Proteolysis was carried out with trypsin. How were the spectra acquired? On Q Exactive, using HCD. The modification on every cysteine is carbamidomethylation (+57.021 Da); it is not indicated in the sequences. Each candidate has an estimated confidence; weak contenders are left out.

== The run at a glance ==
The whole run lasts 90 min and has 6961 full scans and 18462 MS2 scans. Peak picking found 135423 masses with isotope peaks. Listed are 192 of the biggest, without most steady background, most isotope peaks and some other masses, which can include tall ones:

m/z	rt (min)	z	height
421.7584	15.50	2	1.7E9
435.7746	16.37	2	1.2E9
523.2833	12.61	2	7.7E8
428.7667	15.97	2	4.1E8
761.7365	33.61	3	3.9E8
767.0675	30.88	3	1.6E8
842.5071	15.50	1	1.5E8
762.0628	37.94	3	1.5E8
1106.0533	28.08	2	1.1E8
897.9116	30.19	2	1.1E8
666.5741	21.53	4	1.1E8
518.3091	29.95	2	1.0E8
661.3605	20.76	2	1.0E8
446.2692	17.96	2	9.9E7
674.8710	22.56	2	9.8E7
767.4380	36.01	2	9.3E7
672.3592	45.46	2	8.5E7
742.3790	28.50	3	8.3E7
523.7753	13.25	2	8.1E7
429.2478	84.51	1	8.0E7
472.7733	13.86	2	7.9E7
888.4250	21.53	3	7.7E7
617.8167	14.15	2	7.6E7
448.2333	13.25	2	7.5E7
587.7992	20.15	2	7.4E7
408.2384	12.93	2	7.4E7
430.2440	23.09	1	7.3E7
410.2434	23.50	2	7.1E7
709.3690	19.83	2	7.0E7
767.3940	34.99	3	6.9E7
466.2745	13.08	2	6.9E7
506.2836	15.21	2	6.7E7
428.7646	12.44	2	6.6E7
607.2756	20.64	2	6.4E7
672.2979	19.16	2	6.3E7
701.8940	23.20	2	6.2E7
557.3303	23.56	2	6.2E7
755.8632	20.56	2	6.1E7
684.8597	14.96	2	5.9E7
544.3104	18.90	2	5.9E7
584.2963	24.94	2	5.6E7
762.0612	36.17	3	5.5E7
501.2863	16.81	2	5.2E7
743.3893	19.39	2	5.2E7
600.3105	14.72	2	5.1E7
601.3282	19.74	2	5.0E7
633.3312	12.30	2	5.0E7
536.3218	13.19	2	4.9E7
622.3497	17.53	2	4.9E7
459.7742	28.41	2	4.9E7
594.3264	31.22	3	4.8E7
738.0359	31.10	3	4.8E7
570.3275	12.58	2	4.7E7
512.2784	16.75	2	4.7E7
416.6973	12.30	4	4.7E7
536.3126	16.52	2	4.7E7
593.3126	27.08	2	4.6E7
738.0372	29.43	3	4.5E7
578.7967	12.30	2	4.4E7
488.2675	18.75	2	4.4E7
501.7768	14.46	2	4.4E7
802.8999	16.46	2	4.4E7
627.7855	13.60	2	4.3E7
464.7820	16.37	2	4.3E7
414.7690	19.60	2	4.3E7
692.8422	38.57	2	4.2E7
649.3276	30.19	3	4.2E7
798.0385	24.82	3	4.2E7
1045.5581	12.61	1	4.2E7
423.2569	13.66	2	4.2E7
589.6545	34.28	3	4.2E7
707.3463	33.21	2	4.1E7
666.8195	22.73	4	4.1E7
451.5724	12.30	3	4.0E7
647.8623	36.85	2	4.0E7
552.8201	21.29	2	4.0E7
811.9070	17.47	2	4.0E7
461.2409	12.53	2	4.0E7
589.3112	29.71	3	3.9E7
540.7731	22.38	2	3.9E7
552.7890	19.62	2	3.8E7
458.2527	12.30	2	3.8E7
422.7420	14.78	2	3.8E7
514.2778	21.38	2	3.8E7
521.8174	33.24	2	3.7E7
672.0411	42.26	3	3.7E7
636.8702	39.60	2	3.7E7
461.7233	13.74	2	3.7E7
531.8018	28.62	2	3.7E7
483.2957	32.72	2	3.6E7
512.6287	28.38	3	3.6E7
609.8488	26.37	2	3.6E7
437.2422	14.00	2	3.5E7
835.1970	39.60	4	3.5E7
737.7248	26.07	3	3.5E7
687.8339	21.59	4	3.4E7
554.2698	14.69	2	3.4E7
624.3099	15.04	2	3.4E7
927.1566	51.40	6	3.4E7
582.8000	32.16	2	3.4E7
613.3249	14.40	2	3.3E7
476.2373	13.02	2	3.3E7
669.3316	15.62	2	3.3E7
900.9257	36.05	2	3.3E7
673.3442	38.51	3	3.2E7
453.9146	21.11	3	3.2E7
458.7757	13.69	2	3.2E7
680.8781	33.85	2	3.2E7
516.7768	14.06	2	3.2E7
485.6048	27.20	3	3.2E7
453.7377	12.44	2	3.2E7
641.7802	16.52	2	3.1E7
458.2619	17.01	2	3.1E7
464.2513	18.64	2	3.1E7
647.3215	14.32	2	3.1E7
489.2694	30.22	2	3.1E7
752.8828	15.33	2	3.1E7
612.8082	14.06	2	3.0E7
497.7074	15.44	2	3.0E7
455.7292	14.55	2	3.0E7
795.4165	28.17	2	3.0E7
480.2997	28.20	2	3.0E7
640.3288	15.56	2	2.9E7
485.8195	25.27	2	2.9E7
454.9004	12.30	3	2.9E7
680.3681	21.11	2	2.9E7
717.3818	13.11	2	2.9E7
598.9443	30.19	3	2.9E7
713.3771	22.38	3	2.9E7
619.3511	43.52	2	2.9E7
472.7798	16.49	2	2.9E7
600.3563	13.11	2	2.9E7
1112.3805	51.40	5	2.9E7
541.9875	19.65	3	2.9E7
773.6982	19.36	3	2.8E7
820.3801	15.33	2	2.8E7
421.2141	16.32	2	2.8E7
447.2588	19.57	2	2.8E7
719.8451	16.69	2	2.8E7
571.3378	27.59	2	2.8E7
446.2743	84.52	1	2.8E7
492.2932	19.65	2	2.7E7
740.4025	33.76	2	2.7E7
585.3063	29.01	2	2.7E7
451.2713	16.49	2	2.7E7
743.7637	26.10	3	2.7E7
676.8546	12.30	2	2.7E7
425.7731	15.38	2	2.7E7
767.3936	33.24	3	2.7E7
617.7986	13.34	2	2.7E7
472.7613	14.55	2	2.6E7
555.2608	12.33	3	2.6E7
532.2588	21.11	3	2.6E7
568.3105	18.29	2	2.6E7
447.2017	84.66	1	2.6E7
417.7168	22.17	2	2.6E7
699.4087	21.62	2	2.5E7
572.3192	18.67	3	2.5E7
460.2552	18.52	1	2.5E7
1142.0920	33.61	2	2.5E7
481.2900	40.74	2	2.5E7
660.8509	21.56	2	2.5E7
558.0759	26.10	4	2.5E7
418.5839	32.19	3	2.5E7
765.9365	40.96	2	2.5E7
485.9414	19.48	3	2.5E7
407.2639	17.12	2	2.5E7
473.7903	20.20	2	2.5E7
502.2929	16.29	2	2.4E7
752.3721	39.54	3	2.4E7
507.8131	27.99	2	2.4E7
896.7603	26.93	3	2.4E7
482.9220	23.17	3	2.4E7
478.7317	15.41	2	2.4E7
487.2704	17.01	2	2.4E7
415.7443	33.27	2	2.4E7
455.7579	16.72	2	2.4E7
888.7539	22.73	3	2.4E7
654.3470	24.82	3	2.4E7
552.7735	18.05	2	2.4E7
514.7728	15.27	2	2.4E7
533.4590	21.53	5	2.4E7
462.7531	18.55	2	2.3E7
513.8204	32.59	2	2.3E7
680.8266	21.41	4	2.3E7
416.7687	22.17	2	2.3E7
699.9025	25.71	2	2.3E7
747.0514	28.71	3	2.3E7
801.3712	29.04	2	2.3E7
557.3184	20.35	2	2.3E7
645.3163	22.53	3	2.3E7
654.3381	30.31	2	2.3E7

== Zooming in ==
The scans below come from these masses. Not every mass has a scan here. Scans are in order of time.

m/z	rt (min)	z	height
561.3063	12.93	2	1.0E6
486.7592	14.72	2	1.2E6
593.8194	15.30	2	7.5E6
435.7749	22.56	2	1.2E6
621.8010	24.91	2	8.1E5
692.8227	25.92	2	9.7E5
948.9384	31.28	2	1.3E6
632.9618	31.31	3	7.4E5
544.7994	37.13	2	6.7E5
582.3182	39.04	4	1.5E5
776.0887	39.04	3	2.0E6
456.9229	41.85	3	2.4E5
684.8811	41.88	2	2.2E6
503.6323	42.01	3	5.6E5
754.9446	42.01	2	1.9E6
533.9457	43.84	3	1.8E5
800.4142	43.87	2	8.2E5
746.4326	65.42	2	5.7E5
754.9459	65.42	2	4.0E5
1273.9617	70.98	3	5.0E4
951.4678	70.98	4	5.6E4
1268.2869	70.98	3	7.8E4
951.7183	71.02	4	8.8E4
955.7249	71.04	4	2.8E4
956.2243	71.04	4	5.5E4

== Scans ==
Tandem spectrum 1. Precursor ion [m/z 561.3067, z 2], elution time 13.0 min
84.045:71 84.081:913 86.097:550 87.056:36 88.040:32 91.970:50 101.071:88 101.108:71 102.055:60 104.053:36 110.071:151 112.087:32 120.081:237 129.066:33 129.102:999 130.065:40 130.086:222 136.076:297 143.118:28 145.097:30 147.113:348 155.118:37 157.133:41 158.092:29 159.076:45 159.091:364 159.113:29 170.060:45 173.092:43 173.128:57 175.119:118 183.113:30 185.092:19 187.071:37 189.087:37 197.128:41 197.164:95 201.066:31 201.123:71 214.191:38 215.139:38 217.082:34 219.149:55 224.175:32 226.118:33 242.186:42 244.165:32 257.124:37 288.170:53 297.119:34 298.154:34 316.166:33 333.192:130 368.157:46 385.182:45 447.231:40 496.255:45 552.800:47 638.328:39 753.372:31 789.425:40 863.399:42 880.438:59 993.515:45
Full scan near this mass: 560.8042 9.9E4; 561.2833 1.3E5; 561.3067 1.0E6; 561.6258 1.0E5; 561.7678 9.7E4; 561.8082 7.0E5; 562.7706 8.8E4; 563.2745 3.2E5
Peak assignments: y1 +K 147.113; y2 +W 333.192; y3 +Y 496.255; y5 +AA 638.328; y7 +QN 880.438; y8 +I 993.515; b2 +KI 242.186; b7 789.425; y1-H2O 129.102; y1-NH3 130.086; y2-NH3 316.166; y7-NH3 863.399; b2-H2O 224.175; a1 101.108; a2 214.191; p-NH3++ 552.800; internal NAA 257.124; internal QNAA 385.182; immonium Q-NH3 84.045; immonium K-NH3 84.081; immonium L/I 86.097; immonium N 87.056; immonium Q 101.071; immonium Y 136.076; immonium W 159.091
Peptide call: KIQNAAYWK
Confidence in the match: probable
Also possible: n/a

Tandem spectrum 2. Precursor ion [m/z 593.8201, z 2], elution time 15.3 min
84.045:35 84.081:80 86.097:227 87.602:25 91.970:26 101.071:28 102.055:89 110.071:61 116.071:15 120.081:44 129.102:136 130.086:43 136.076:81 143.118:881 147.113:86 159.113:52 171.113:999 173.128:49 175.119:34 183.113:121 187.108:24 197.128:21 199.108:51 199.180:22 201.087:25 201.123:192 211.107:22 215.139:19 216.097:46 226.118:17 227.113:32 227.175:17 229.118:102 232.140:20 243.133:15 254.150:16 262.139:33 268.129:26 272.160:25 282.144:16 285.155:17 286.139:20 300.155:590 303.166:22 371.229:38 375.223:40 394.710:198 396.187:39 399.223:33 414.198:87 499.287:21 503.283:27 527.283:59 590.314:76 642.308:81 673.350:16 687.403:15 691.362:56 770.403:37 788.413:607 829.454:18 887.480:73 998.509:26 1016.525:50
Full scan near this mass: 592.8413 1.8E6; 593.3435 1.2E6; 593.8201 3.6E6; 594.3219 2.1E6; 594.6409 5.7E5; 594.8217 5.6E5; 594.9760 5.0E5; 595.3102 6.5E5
Peak assignments: y1 +K 147.113; y2 +D 262.139; y3 +L 375.223; y4 +Q 503.283; y5 +S 590.314; y6 +T 691.362; y7 +P 788.413; y7++ 394.710; y8 +V 887.480; y9 +E 1016.525; b2 +AV 171.113; b3 +E 300.155; b4 +V 399.223; y1-H2O 129.102; y1-NH3 130.086; y6-H2O 673.350; y7-H2O 770.403; y9-H2O 998.509; b3-H2O 282.144; a2 143.118; a3 272.160; a4 371.229; internal VP 197.128; internal PT 199.108; internal VE-CO 201.123; internal VE-H2O 211.107; internal SQ 216.097; internal VE 229.118; internal PTS-H2O 268.129; internal PTS 286.139; internal PTSQ 414.198; internal PTSQL 527.283; internal PTSQLD 642.308; immonium E-H2O 84.045; immonium K-NH3 84.081; immonium L/I 86.097; immonium Q 101.071; immonium E 102.055
Peptide call: AVEVPTSQLDK
Confidence in the match: secure
Also possible: n/a

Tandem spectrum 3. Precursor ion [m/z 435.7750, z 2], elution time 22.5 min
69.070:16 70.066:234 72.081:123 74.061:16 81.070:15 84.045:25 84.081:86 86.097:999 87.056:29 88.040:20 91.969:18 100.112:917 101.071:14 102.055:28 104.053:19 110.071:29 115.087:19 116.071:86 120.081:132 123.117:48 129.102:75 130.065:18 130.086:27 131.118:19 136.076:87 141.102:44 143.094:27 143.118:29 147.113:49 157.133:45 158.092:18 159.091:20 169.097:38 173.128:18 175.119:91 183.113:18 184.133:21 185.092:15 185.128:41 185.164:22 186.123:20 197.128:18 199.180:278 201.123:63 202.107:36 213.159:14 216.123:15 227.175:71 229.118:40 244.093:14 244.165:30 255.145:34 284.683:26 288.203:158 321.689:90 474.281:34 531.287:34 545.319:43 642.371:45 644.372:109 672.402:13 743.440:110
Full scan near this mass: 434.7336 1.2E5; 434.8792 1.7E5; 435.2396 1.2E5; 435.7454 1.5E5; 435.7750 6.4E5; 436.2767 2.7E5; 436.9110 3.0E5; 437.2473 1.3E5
Peak assignments: no ion series assigned
Peptide call: none found

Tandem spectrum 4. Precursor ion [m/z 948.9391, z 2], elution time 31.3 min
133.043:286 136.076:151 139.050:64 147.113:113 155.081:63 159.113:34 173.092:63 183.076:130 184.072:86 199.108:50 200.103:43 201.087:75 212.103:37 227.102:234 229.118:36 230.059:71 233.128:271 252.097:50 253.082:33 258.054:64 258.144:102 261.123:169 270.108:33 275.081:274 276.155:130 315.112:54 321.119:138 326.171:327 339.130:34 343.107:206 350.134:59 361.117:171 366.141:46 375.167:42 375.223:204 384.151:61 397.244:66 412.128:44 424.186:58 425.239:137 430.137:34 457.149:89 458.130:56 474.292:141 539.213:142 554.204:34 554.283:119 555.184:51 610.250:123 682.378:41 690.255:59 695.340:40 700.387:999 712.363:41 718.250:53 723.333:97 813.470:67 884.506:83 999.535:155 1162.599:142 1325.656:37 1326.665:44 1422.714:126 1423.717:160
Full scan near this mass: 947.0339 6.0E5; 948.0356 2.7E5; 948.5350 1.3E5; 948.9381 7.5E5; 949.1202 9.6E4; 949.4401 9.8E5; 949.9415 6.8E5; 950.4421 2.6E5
Peak assignments: y1 +K 147.113; y2 +E 276.155; y3 +V 375.223; y4 +V 474.292; y6 +PE 700.387; y7 +I 813.470; y8 +A 884.506; y9 +D 999.535; y10 +Y 1162.599; y11 +Y 1325.656; y12 +P 1422.714; b2 +EA 201.087; b3 +C 361.117; y2-H2O 258.144; y6-H2O 682.378; b2-H2O 183.076; b3-H2O 343.107; b4-H2O 457.149; b4-NH3 458.130; b5-H2O 554.204; b5-NH3 555.184; b6-NH3 718.250; a2 173.092; internal PE-CO 199.108; internal NP 212.103; internal PE 227.102; internal EV 229.118; internal PY-CO 233.128; internal PY 261.123; internal CN 275.081; internal PEV 326.171; internal YDA 350.134; internal NPY 375.167; internal PYY 424.186; internal PEVV 425.239; internal PYYD 539.213; internal PEVVE 554.283; internal PYYDA 610.250; internal PYYDAI 723.333; immonium C(cam) 133.043; immonium Y 136.076; y11 13C 1326.665; y12 13C 1423.717
Peptide call: EACNPYYDAIPEVVEK
Confidence in the match: secure
Also possible: n/a

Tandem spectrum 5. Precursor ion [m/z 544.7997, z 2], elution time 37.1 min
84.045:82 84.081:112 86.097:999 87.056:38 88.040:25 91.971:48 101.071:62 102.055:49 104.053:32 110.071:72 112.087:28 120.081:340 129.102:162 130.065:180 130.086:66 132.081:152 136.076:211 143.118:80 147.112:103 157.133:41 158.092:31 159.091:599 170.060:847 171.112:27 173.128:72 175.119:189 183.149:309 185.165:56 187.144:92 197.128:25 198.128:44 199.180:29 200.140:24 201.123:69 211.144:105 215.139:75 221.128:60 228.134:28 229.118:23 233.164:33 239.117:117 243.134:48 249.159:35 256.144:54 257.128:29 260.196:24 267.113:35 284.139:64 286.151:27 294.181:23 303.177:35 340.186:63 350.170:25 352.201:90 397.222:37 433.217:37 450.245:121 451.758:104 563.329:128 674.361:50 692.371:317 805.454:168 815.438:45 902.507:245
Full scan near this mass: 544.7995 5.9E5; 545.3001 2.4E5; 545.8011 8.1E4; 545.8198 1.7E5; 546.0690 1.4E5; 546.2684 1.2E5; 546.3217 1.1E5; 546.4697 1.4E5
Peak assignments: y1 +R 175.119; y2 +Q 303.177; y3 +F 450.245; y4 +I 563.329; y5 +E 692.371; y6 +I 805.454; y7 +P 902.507; y7++ 451.758; b2 +WP 284.139; b3 +I 397.222; y1-NH3 158.092; y2-NH3 286.151; y3-NH3 433.217; y5-H2O 674.361; a2 256.144; internal PI-CO 183.149; internal PI 211.144; internal IE-CO 215.139; internal IE 243.134; internal PIE 340.186; immonium E-H2O 84.045; immonium L/I 86.097; immonium Q 101.071; immonium E 102.055; immonium R-NH3 112.087; immonium F 120.081; immonium W 159.091
Peptide call: WPIEIFQR
Confidence in the match: secure
Also possible: n/a

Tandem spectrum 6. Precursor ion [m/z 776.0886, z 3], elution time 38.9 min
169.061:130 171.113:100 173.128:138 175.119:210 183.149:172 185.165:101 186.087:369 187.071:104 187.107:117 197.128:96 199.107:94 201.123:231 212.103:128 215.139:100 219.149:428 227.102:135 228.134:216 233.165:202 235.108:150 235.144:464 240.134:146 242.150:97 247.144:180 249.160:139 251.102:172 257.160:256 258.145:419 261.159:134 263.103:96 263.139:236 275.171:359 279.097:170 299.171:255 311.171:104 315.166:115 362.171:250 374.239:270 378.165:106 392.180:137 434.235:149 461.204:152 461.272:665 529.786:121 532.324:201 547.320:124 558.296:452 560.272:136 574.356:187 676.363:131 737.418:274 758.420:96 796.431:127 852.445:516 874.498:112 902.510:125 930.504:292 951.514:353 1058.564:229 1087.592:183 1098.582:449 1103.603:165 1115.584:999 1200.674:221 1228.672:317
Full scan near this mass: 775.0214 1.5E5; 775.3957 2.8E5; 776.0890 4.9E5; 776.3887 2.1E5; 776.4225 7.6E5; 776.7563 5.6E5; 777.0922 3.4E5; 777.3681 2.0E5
Peak assignments: y2 +QK 275.171; y3 +V 374.239; y4 +S 461.272; y5 +L 574.356; y6 +Y 737.418; y7 +D 852.445; y8 +V 951.514; y9 +F 1098.582; b2 +VY 263.139; b4 +LR 532.324; b6 +PE 758.420; b8 +TA 930.504; b9 +Q 1058.564; b9++ 529.786; b10 +G 1115.584; b10++ 558.296; b11 +I 1228.672; y2-H2O 257.160; y2-NH3 258.145; a2 235.144; a8 902.510; a10 1087.592; a11 1200.674; internal GI 171.113; internal LS-CO 173.128; internal QG 186.087; internal SV 187.107; internal PE-CO 199.107; internal LS 201.123; internal FV-CO 219.149; internal PE 227.102; internal VQ 228.134; internal IF-CO 233.165; internal FV 247.144; internal DY-CO 251.102; internal IF 261.159; internal DY 279.097; internal QGI 299.171; internal SVQ 315.166; internal FVD 362.171; internal VDY 378.165; internal DYL 392.180
Peptide call: VYLRPETAQGIFVDYLSVQK
Confidence in the match: secure
Also possible: n/a

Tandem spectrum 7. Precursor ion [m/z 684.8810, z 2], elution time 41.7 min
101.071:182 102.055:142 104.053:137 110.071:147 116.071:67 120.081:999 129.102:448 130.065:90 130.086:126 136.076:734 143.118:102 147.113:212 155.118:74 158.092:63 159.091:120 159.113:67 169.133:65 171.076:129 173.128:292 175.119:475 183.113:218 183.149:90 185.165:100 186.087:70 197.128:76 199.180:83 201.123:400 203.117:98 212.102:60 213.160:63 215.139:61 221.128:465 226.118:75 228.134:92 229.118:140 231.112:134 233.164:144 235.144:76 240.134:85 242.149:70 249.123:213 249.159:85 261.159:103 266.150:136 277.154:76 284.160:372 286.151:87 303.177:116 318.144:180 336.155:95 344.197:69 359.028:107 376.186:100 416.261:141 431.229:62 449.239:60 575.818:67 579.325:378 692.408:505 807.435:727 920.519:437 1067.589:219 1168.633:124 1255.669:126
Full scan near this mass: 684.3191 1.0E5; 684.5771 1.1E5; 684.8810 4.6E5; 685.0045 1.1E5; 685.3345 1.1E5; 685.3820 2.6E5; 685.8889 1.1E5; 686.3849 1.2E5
Peak assignments: y1 +R 175.119; y2 +Q 303.177; y3 +I 416.261; y4 +Y 579.325; y5 +I 692.408; y6 +D 807.435; y7 +L 920.519; y8 +F 1067.589; y9 +T 1168.633; y10 +S 1255.669; b2 +IS 201.123; b4 +TF 449.239; y1-NH3 158.092; y2-NH3 286.151; y9-H2O++ 575.818; b2-H2O 183.113; b3-H2O 284.160; b4-H2O 431.229; a2 173.128; internal TF-CO 221.128; internal LD 229.118; internal TF-H2O 231.112; internal FL-CO 233.164; internal IQ 242.149; internal TF 249.123; internal IY-CO 249.159; internal FL 261.159; internal IY 277.154; internal STF-H2O 318.144; internal STF 336.155; internal FLD 376.186; immonium Q 101.071; immonium F 120.081; immonium Y 136.076
Peptide call: ISTFLDIYIQR
Confidence in the match: secure
Also possible: n/a

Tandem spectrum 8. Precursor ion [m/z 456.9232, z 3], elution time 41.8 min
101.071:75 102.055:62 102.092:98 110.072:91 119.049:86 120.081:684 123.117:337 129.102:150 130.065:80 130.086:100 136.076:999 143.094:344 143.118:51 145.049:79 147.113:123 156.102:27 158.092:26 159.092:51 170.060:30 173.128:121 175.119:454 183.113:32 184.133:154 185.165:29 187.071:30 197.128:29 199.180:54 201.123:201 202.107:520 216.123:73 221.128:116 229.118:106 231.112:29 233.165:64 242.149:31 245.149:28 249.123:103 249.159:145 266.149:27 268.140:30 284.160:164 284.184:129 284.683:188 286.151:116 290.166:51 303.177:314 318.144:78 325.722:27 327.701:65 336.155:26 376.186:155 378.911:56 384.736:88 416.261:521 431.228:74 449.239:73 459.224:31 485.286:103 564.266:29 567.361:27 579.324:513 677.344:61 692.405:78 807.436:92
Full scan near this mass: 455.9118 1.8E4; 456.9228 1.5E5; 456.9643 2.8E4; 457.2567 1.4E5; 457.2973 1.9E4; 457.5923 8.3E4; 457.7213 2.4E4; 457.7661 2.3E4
The same neutral mass as scan 7, at another charge and at about the same time. Recurring here: that scan's b2, b4, y1, y2, y3, y4, y5 and y6.
Peak assignments: y1 +R 175.119; y2 +Q 303.177; y3 +I 416.261; y4 +Y 579.324; y4++ 290.166; y5 +I 692.405; y6 +D 807.436; b2 +IS 201.123; b4 +TF 449.239; b6 +LD 677.344; y1-NH3 158.092; y2-NH3 286.151; b2-H2O 183.113; b3-H2O 284.160; b4-H2O 431.228; a2 173.128; internal TF-CO 221.128; internal LD 229.118; internal TF-H2O 231.112; internal IQ 242.149; internal TF 249.123; internal STF-H2O 318.144; internal STF 336.155; internal FLD 376.186; immonium Q 101.071; immonium F 120.081; immonium Y 136.076
Peptide call: ISTFLDIYIQR
Confidence in the match: secure
Also possible: n/a

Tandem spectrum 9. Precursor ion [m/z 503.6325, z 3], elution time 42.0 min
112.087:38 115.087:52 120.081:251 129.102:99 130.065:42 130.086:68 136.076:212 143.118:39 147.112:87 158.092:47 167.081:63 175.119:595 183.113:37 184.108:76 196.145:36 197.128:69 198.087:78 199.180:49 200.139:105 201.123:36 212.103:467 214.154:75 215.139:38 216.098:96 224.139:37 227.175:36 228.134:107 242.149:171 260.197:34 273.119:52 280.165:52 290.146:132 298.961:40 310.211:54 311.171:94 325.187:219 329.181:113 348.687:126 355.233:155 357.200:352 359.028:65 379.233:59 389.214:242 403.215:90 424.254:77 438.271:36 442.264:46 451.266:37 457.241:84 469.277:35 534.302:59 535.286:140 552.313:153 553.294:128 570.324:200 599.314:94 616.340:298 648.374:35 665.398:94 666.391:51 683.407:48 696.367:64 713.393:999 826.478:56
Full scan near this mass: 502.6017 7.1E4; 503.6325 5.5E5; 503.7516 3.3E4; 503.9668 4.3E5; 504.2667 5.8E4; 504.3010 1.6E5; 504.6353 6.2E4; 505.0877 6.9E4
Peak assignments: y1 +R 175.119; y2 +D 290.146; y3 +V 389.214; y5 +NI 616.340; y6 +P 713.393; y6++ 357.200; y7 +I 826.478; b2 +QL 242.149; b3 +I 355.233; b4 +N 469.277; b5 +T 570.324; b6 +L 683.407; y1-NH3 158.092; y2-NH3 273.119; y5-NH3 599.314; y6-NH3 696.367; y6-NH3++ 348.687; b2-H2O 224.139; b4-H2O 451.266; b5-H2O 552.313; b5-NH3 553.294; b6-H2O 665.398; a2 214.154; internal PN-CO 184.108; internal TL-H2O 197.128; internal NT-H2O 198.087; internal LI-CO 199.180; internal IN-CO 200.139; internal PN 212.103; internal TL 215.139; internal NT 216.098; internal LI 227.175; internal IN 228.134; internal INT-H2O 311.171; internal IPN 325.187; internal INT 329.181; internal PNIV 424.254; internal LIPN 438.271; internal LINT 442.264; immonium R-NH3 112.087
Peptide call: QLINTLIPNIVDR
Confidence in the match: secure
Also possible: n/a

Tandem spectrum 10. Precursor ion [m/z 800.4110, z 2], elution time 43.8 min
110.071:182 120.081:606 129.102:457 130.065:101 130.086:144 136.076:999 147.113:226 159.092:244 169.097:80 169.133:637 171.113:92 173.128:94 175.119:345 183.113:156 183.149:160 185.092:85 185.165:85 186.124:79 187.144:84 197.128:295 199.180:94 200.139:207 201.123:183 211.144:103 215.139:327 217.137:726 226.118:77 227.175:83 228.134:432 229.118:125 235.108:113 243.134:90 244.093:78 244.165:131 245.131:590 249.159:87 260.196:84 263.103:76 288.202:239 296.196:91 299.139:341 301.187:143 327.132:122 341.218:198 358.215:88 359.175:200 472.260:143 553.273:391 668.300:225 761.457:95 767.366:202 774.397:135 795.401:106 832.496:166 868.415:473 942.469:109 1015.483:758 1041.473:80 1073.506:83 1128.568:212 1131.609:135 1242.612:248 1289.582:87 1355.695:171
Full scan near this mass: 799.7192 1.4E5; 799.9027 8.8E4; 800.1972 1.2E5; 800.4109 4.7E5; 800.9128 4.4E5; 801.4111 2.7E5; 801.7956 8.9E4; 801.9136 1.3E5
Peak assignments: y1 +R 175.119; y4 +QSY 553.273; y5 +D 668.300; y6 +V 767.366; y7 +T 868.415; y8 +F 1015.483; y9 +L 1128.568; y10 +N 1242.612; y11 +L 1355.695; b2 +IM 245.131; b3 +L 358.215; b4 +N 472.260; a2 217.137; internal TV-CO 173.128; internal TV-H2O 183.113; internal LN-CO 200.139; internal TV 201.123; internal LN 228.134; internal DQ 244.093; internal LNL 341.218; internal MLN 359.175; immonium F 120.081; immonium Y 136.076
Peptide call: IMLNLFTVDQSYR
Confidence in the match: probable
Also possible: n/a

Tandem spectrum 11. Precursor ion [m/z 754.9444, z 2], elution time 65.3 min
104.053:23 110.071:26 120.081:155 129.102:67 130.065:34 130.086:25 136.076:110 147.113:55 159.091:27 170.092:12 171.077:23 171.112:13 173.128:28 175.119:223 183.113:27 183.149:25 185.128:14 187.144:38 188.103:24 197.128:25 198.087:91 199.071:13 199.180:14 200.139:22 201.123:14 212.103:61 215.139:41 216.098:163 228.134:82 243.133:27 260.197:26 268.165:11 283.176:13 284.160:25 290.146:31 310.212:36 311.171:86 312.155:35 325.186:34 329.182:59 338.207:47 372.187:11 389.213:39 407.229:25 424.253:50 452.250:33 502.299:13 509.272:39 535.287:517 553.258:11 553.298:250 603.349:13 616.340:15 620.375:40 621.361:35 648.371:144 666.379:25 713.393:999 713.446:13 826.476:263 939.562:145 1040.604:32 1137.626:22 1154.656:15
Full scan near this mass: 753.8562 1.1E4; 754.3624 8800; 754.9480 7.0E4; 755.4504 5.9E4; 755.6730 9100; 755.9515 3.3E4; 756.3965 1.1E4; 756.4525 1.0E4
Same neutral mass as scan 9, in a different charge state, but 23 min later. Recurring here: scan 9's y1, y2, y3, y5, y6 and y7.
Peak assignments: y1 +R 175.119; y2 +D 290.146; y3 +V 389.213; y4 +I 502.299; y5 +N 616.340; y6 +P 713.393; y7 +I 826.476; y8 +L 939.562; y9 +T 1040.604; y10 +N 1154.656; y3-NH3 372.187; y10-NH3 1137.626; b3-NH3 338.207; b4-NH3 452.250; b5-NH3 553.298; b6-NH3 666.379; internal TL-CO 187.144; internal NT-CO 188.103; internal TL-H2O 197.128; internal NT-H2O 198.087; internal IN-CO 200.139; internal PN 212.103; internal TL 215.139; internal NT 216.098; internal IN 228.134; internal INT-H2O 311.171; internal IPN 325.186; internal INT 329.182; internal PNIV 424.253
Peptide call: QLINTLIPNIVDR
Confidence in the match: secure
Also possible: n/a

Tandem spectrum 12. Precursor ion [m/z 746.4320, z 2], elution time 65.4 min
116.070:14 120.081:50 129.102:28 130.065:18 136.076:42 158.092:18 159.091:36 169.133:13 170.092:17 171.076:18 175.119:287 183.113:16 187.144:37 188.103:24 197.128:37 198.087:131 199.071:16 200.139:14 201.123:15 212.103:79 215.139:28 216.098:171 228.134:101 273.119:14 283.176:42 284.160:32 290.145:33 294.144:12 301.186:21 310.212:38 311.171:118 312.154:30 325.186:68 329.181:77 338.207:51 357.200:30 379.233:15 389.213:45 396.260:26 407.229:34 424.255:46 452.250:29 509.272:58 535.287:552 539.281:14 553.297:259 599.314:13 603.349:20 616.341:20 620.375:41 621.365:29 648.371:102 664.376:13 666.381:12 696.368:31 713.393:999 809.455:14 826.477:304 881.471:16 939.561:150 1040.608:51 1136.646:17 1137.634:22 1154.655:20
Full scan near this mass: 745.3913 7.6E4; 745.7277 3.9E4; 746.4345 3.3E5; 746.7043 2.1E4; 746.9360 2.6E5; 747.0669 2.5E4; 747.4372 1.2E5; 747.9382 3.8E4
Against scan 11, this peptide measures about 17.02 Da lighter. The peaks in common include that scan's y2, y3, y5, y6, y7, y8, y9 and y10.
Peak assignments: y1 +R 175.119; y2 +D 290.145; y3 +V 389.213; y5 +NI 616.341; y6 +P 713.393; y6++ 357.200; y7 +I 826.477; y8 +L 939.561; y9 +T 1040.608; y10 +N 1154.655; b3 +[-17.0265]-QLI 338.207; b4 +N 452.250; b5 +T 553.297; b6 +L 666.381; y1-NH3 158.092; y2-NH3 273.119; y5-NH3 599.314; y6-NH3 696.368; y7-NH3 809.455; y10-H2O 1136.646; y10-NH3 1137.634; b5-H2O 535.287; b6-H2O 648.371; a2 197.128; a3 310.212; a4 424.255; internal TL-CO 187.144; internal NT-CO 188.103; internal NT-H2O 198.087; internal IN-CO 200.139; internal PN 212.103; internal TL 215.139; internal NT 216.098; internal IN 228.134; internal INT-H2O 311.171; internal IPN 325.186; internal INT 329.181; internal PNIVD 539.281
Peptide call: [-17.0265]-QLINTLIPNIVDR
Confidence in the match: secure
Also possible: n/a

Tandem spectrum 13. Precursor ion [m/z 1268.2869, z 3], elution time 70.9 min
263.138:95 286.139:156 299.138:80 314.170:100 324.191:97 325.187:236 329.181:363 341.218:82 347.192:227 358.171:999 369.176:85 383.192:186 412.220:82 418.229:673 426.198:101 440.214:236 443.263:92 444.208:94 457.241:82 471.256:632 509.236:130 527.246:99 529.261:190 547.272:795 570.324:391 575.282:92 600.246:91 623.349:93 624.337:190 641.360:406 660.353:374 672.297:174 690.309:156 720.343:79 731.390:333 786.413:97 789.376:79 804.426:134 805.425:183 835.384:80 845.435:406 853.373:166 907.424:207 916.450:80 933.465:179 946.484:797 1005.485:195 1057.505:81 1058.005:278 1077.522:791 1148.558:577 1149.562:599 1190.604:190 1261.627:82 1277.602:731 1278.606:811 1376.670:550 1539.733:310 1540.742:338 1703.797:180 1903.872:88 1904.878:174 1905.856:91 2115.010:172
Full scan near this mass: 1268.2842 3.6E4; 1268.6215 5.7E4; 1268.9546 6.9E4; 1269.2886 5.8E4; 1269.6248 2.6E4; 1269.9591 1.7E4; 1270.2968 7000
Peak assignments: y3 +EAK 347.192; y4 +A 418.229; y5 +E 547.272; y6 +I 660.353; y7 +A 731.390; y8 +N 845.435; y9 +T 946.484; y11 +AM 1148.558; y12 +E 1277.602; y14 +YV 1539.733; y18 1903.872; y20++ +PL 1057.505; b3 +TQQ 358.171; b4 +I 471.256; b5 +V 570.324; b6 +A 641.360; b7 +Y 804.426; b8 +E 933.465; b10 +SG 1077.522; b11 +L 1190.604; b13 +AD 1376.670; y3-H2O 329.181; y5-H2O 529.261; b6-H2O 623.349; b6-NH3 624.337; b7-H2O 786.413; a4 443.263; internal YV 263.138; internal ADV 286.139; internal DVV 314.170; internal PLGG 325.187; internal QIV 341.218; internal DPLG 383.192; internal PLGGS 412.220; internal YYV 426.198; internal PLGGSY 575.282; y11 13C 1149.562; y12 13C 1278.606; y14 13C 1540.742; y18 13C 1904.878
Peptide call: TQQIVAYESGLADVVDPLGGSYYVEAMTNAIEAEAK
Confidence in the match: secure
Also possible: n/a

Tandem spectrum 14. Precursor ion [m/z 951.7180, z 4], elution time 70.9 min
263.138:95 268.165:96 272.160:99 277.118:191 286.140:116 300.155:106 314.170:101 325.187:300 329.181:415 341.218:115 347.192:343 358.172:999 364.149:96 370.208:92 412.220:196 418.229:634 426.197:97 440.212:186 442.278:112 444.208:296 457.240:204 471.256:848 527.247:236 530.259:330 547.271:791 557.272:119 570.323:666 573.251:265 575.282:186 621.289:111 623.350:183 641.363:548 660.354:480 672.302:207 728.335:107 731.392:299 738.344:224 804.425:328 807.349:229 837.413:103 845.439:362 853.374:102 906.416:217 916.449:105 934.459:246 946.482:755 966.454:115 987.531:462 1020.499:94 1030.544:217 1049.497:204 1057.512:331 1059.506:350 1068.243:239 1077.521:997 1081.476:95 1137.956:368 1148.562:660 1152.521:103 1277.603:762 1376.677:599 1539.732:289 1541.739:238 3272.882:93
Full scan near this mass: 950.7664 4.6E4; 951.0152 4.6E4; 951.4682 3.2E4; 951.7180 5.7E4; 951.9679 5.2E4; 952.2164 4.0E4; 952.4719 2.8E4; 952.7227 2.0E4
Peak assignments: y3 +EAK 347.192; y4 +A 418.229; y5 +E 547.271; y6 +I 660.354; y7 +A 731.392; y8 +N 845.439; y9 +T 946.482; y11 +AM 1148.562; y12 +E 1277.603; y14 +YV 1539.732; y20++ 1057.512; b3 +TQQ 358.172; b4 +I 471.256; b5 +V 570.323; b6 +A 641.363; b7 +Y 804.425; b9 +ES 1020.499; b10 +G 1077.521; b13 +LAD 1376.677; y3-H2O 329.181; y10-H2O++ 530.259; b6-H2O 623.350; b10-H2O 1059.506; internal YV 263.138; internal PLG 268.165; internal ADV 286.140; internal LAD 300.155; internal DVV 314.170; internal PLGG 325.187; internal QIV 341.218; internal AYE 364.149; internal QQI 370.208; internal PLGGS 412.220; internal PLGGSY 575.282
Peptide call: TQQIVAYESGLADVVDPLGGSYYVEAMTNAIEAEAK as its M+1 isotope
Confidence in the match: secure
Also possible: n/a

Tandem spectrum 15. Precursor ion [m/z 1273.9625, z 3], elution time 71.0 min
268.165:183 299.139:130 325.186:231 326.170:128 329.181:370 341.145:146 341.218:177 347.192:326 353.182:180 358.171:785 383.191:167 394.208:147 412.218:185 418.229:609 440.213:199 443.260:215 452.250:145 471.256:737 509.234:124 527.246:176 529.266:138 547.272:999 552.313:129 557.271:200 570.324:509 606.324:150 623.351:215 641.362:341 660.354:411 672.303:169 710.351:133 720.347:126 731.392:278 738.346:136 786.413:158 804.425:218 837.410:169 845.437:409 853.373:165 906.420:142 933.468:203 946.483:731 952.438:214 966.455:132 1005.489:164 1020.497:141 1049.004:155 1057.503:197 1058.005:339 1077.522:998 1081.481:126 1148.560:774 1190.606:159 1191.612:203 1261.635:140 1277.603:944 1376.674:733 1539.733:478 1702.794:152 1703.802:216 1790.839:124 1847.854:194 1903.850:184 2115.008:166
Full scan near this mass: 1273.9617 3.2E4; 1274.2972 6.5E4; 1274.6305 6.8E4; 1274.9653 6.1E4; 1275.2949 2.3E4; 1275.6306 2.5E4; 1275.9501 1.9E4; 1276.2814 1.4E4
Peak assignments: y3 +EAK 347.192; y4 +A 418.229; y5 +E 547.272; y6 +I 660.354; y7 +A 731.392; y8 +N 845.437; y9 +T 946.483; y11 +AM 1148.560; y12 +E 1277.603; y14 +YV 1539.733; y15 +Y 1702.794; y18++ +GGS 952.438; b3 +TQQ 358.171; b4 +I 471.256; b5 +V 570.324; b6 +A 641.362; b7 +Y 804.425; b8 +E 933.468; b9 +S 1020.497; b10 +G 1077.522; b11 +L 1190.606; b12 +A 1261.635; b13 +D 1376.674; y3-H2O 329.181; y5-H2O 529.266; b3-NH3 341.145; b5-H2O 552.313; b6-H2O 623.351; b7-H2O 786.413; a4 443.260; internal QIV 341.218; b11 13C 1191.612; y15 13C 1703.802
Peptide call: TQQIVAYESGLADVVDP[+15.9949]LGGSYYVEAMTNAIEAEAK as its M+1 isotope
Confidence in the match: secure
Also possible: n/a

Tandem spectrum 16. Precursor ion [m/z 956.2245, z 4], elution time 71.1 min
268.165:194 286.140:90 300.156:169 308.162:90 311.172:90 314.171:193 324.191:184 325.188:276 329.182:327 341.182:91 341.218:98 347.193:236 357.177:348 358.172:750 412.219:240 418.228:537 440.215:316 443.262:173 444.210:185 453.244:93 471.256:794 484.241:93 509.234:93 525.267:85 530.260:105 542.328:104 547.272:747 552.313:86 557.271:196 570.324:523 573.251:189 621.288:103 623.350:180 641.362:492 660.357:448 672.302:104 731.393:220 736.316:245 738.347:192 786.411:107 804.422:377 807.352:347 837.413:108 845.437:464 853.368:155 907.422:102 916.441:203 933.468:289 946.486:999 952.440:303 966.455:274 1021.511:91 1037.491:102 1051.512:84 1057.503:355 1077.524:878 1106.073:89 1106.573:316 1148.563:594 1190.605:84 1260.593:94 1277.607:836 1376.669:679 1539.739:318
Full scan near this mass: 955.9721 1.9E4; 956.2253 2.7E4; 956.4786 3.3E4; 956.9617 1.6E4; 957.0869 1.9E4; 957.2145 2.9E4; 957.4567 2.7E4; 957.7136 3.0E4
Peak assignments: y3 +EAK 347.193; y4 +A 418.228; y5 +E 547.272; y6 +I 660.357; y7 +A 731.393; y8 +N 845.437; y9 +T 946.486; y11 +AM 1148.563; y12 +E 1277.607; y14 +YV 1539.739; y18++ 952.440; b3 +TQQ 358.172; b4 +I 471.256; b5 +V 570.324; b6 +A 641.362; b7 +Y 804.422; b8 +E 933.468; b10 +SG 1077.524; b11 +L 1190.605; b13 +AD 1376.669; y3-H2O 329.182; y10-H2O++ 530.260; b4-H2O 453.244; b5-H2O 552.313; b6-H2O 623.350; b7-H2O 786.411; b8-NH3 916.441; a4 443.262; a5 542.328; internal ADV 286.140; internal LAD 300.156; internal DVV 314.171; internal P[+15.9949]LGG 341.182; internal QIV 341.218; internal GLAD 357.177
Peptide call: TQQIVAYESGLADVVDP[+15.9949]LGGSYYVEAMTNAIEAEAK as its M+3 isotope
Confidence in the match: secure
Also possible: n/a

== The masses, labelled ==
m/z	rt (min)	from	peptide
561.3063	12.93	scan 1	KIQNAAYWK
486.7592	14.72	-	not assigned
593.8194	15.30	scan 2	AVEVPTSQLDK
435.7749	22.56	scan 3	not assigned
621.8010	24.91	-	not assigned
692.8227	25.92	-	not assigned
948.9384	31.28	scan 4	EACNPYYDAIPEVVEK
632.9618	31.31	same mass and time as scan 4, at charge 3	EACNPYYDAIPEVVEK
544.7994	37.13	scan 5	WPIEIFQR
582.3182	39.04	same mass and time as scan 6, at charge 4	VYLRPETAQGIFVDYLSVQK
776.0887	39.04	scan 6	VYLRPETAQGIFVDYLSVQK
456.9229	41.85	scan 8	ISTFLDIYIQR
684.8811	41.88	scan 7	ISTFLDIYIQR
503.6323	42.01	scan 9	QLINTLIPNIVDR
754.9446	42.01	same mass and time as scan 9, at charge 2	QLINTLIPNIVDR
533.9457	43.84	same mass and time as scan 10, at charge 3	IMLNLFTVDQSYR
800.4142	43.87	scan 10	IMLNLFTVDQSYR
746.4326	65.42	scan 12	[-17.0265]-QLINTLIPNIVDR
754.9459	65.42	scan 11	QLINTLIPNIVDR
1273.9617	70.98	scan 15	TQQIVAYESGLADVVDP[+15.9949]LGGSYYVEAMTNAIEAEAK as its M+1 isotope
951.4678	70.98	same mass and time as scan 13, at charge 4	TQQIVAYESGLADVVDPLGGSYYVEAMTNAIEAEAK
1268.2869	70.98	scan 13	TQQIVAYESGLADVVDPLGGSYYVEAMTNAIEAEAK
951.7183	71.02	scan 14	TQQIVAYESGLADVVDPLGGSYYVEAMTNAIEAEAK as its M+1 isotope
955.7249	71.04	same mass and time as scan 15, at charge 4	TQQIVAYESGLADVVDP[+15.9949]LGGSYYVEAMTNAIEAEAK as its M+1 isotope
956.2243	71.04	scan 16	TQQIVAYESGLADVVDP[+15.9949]LGGSYYVEAMTNAIEAEAK as its M+3 isotope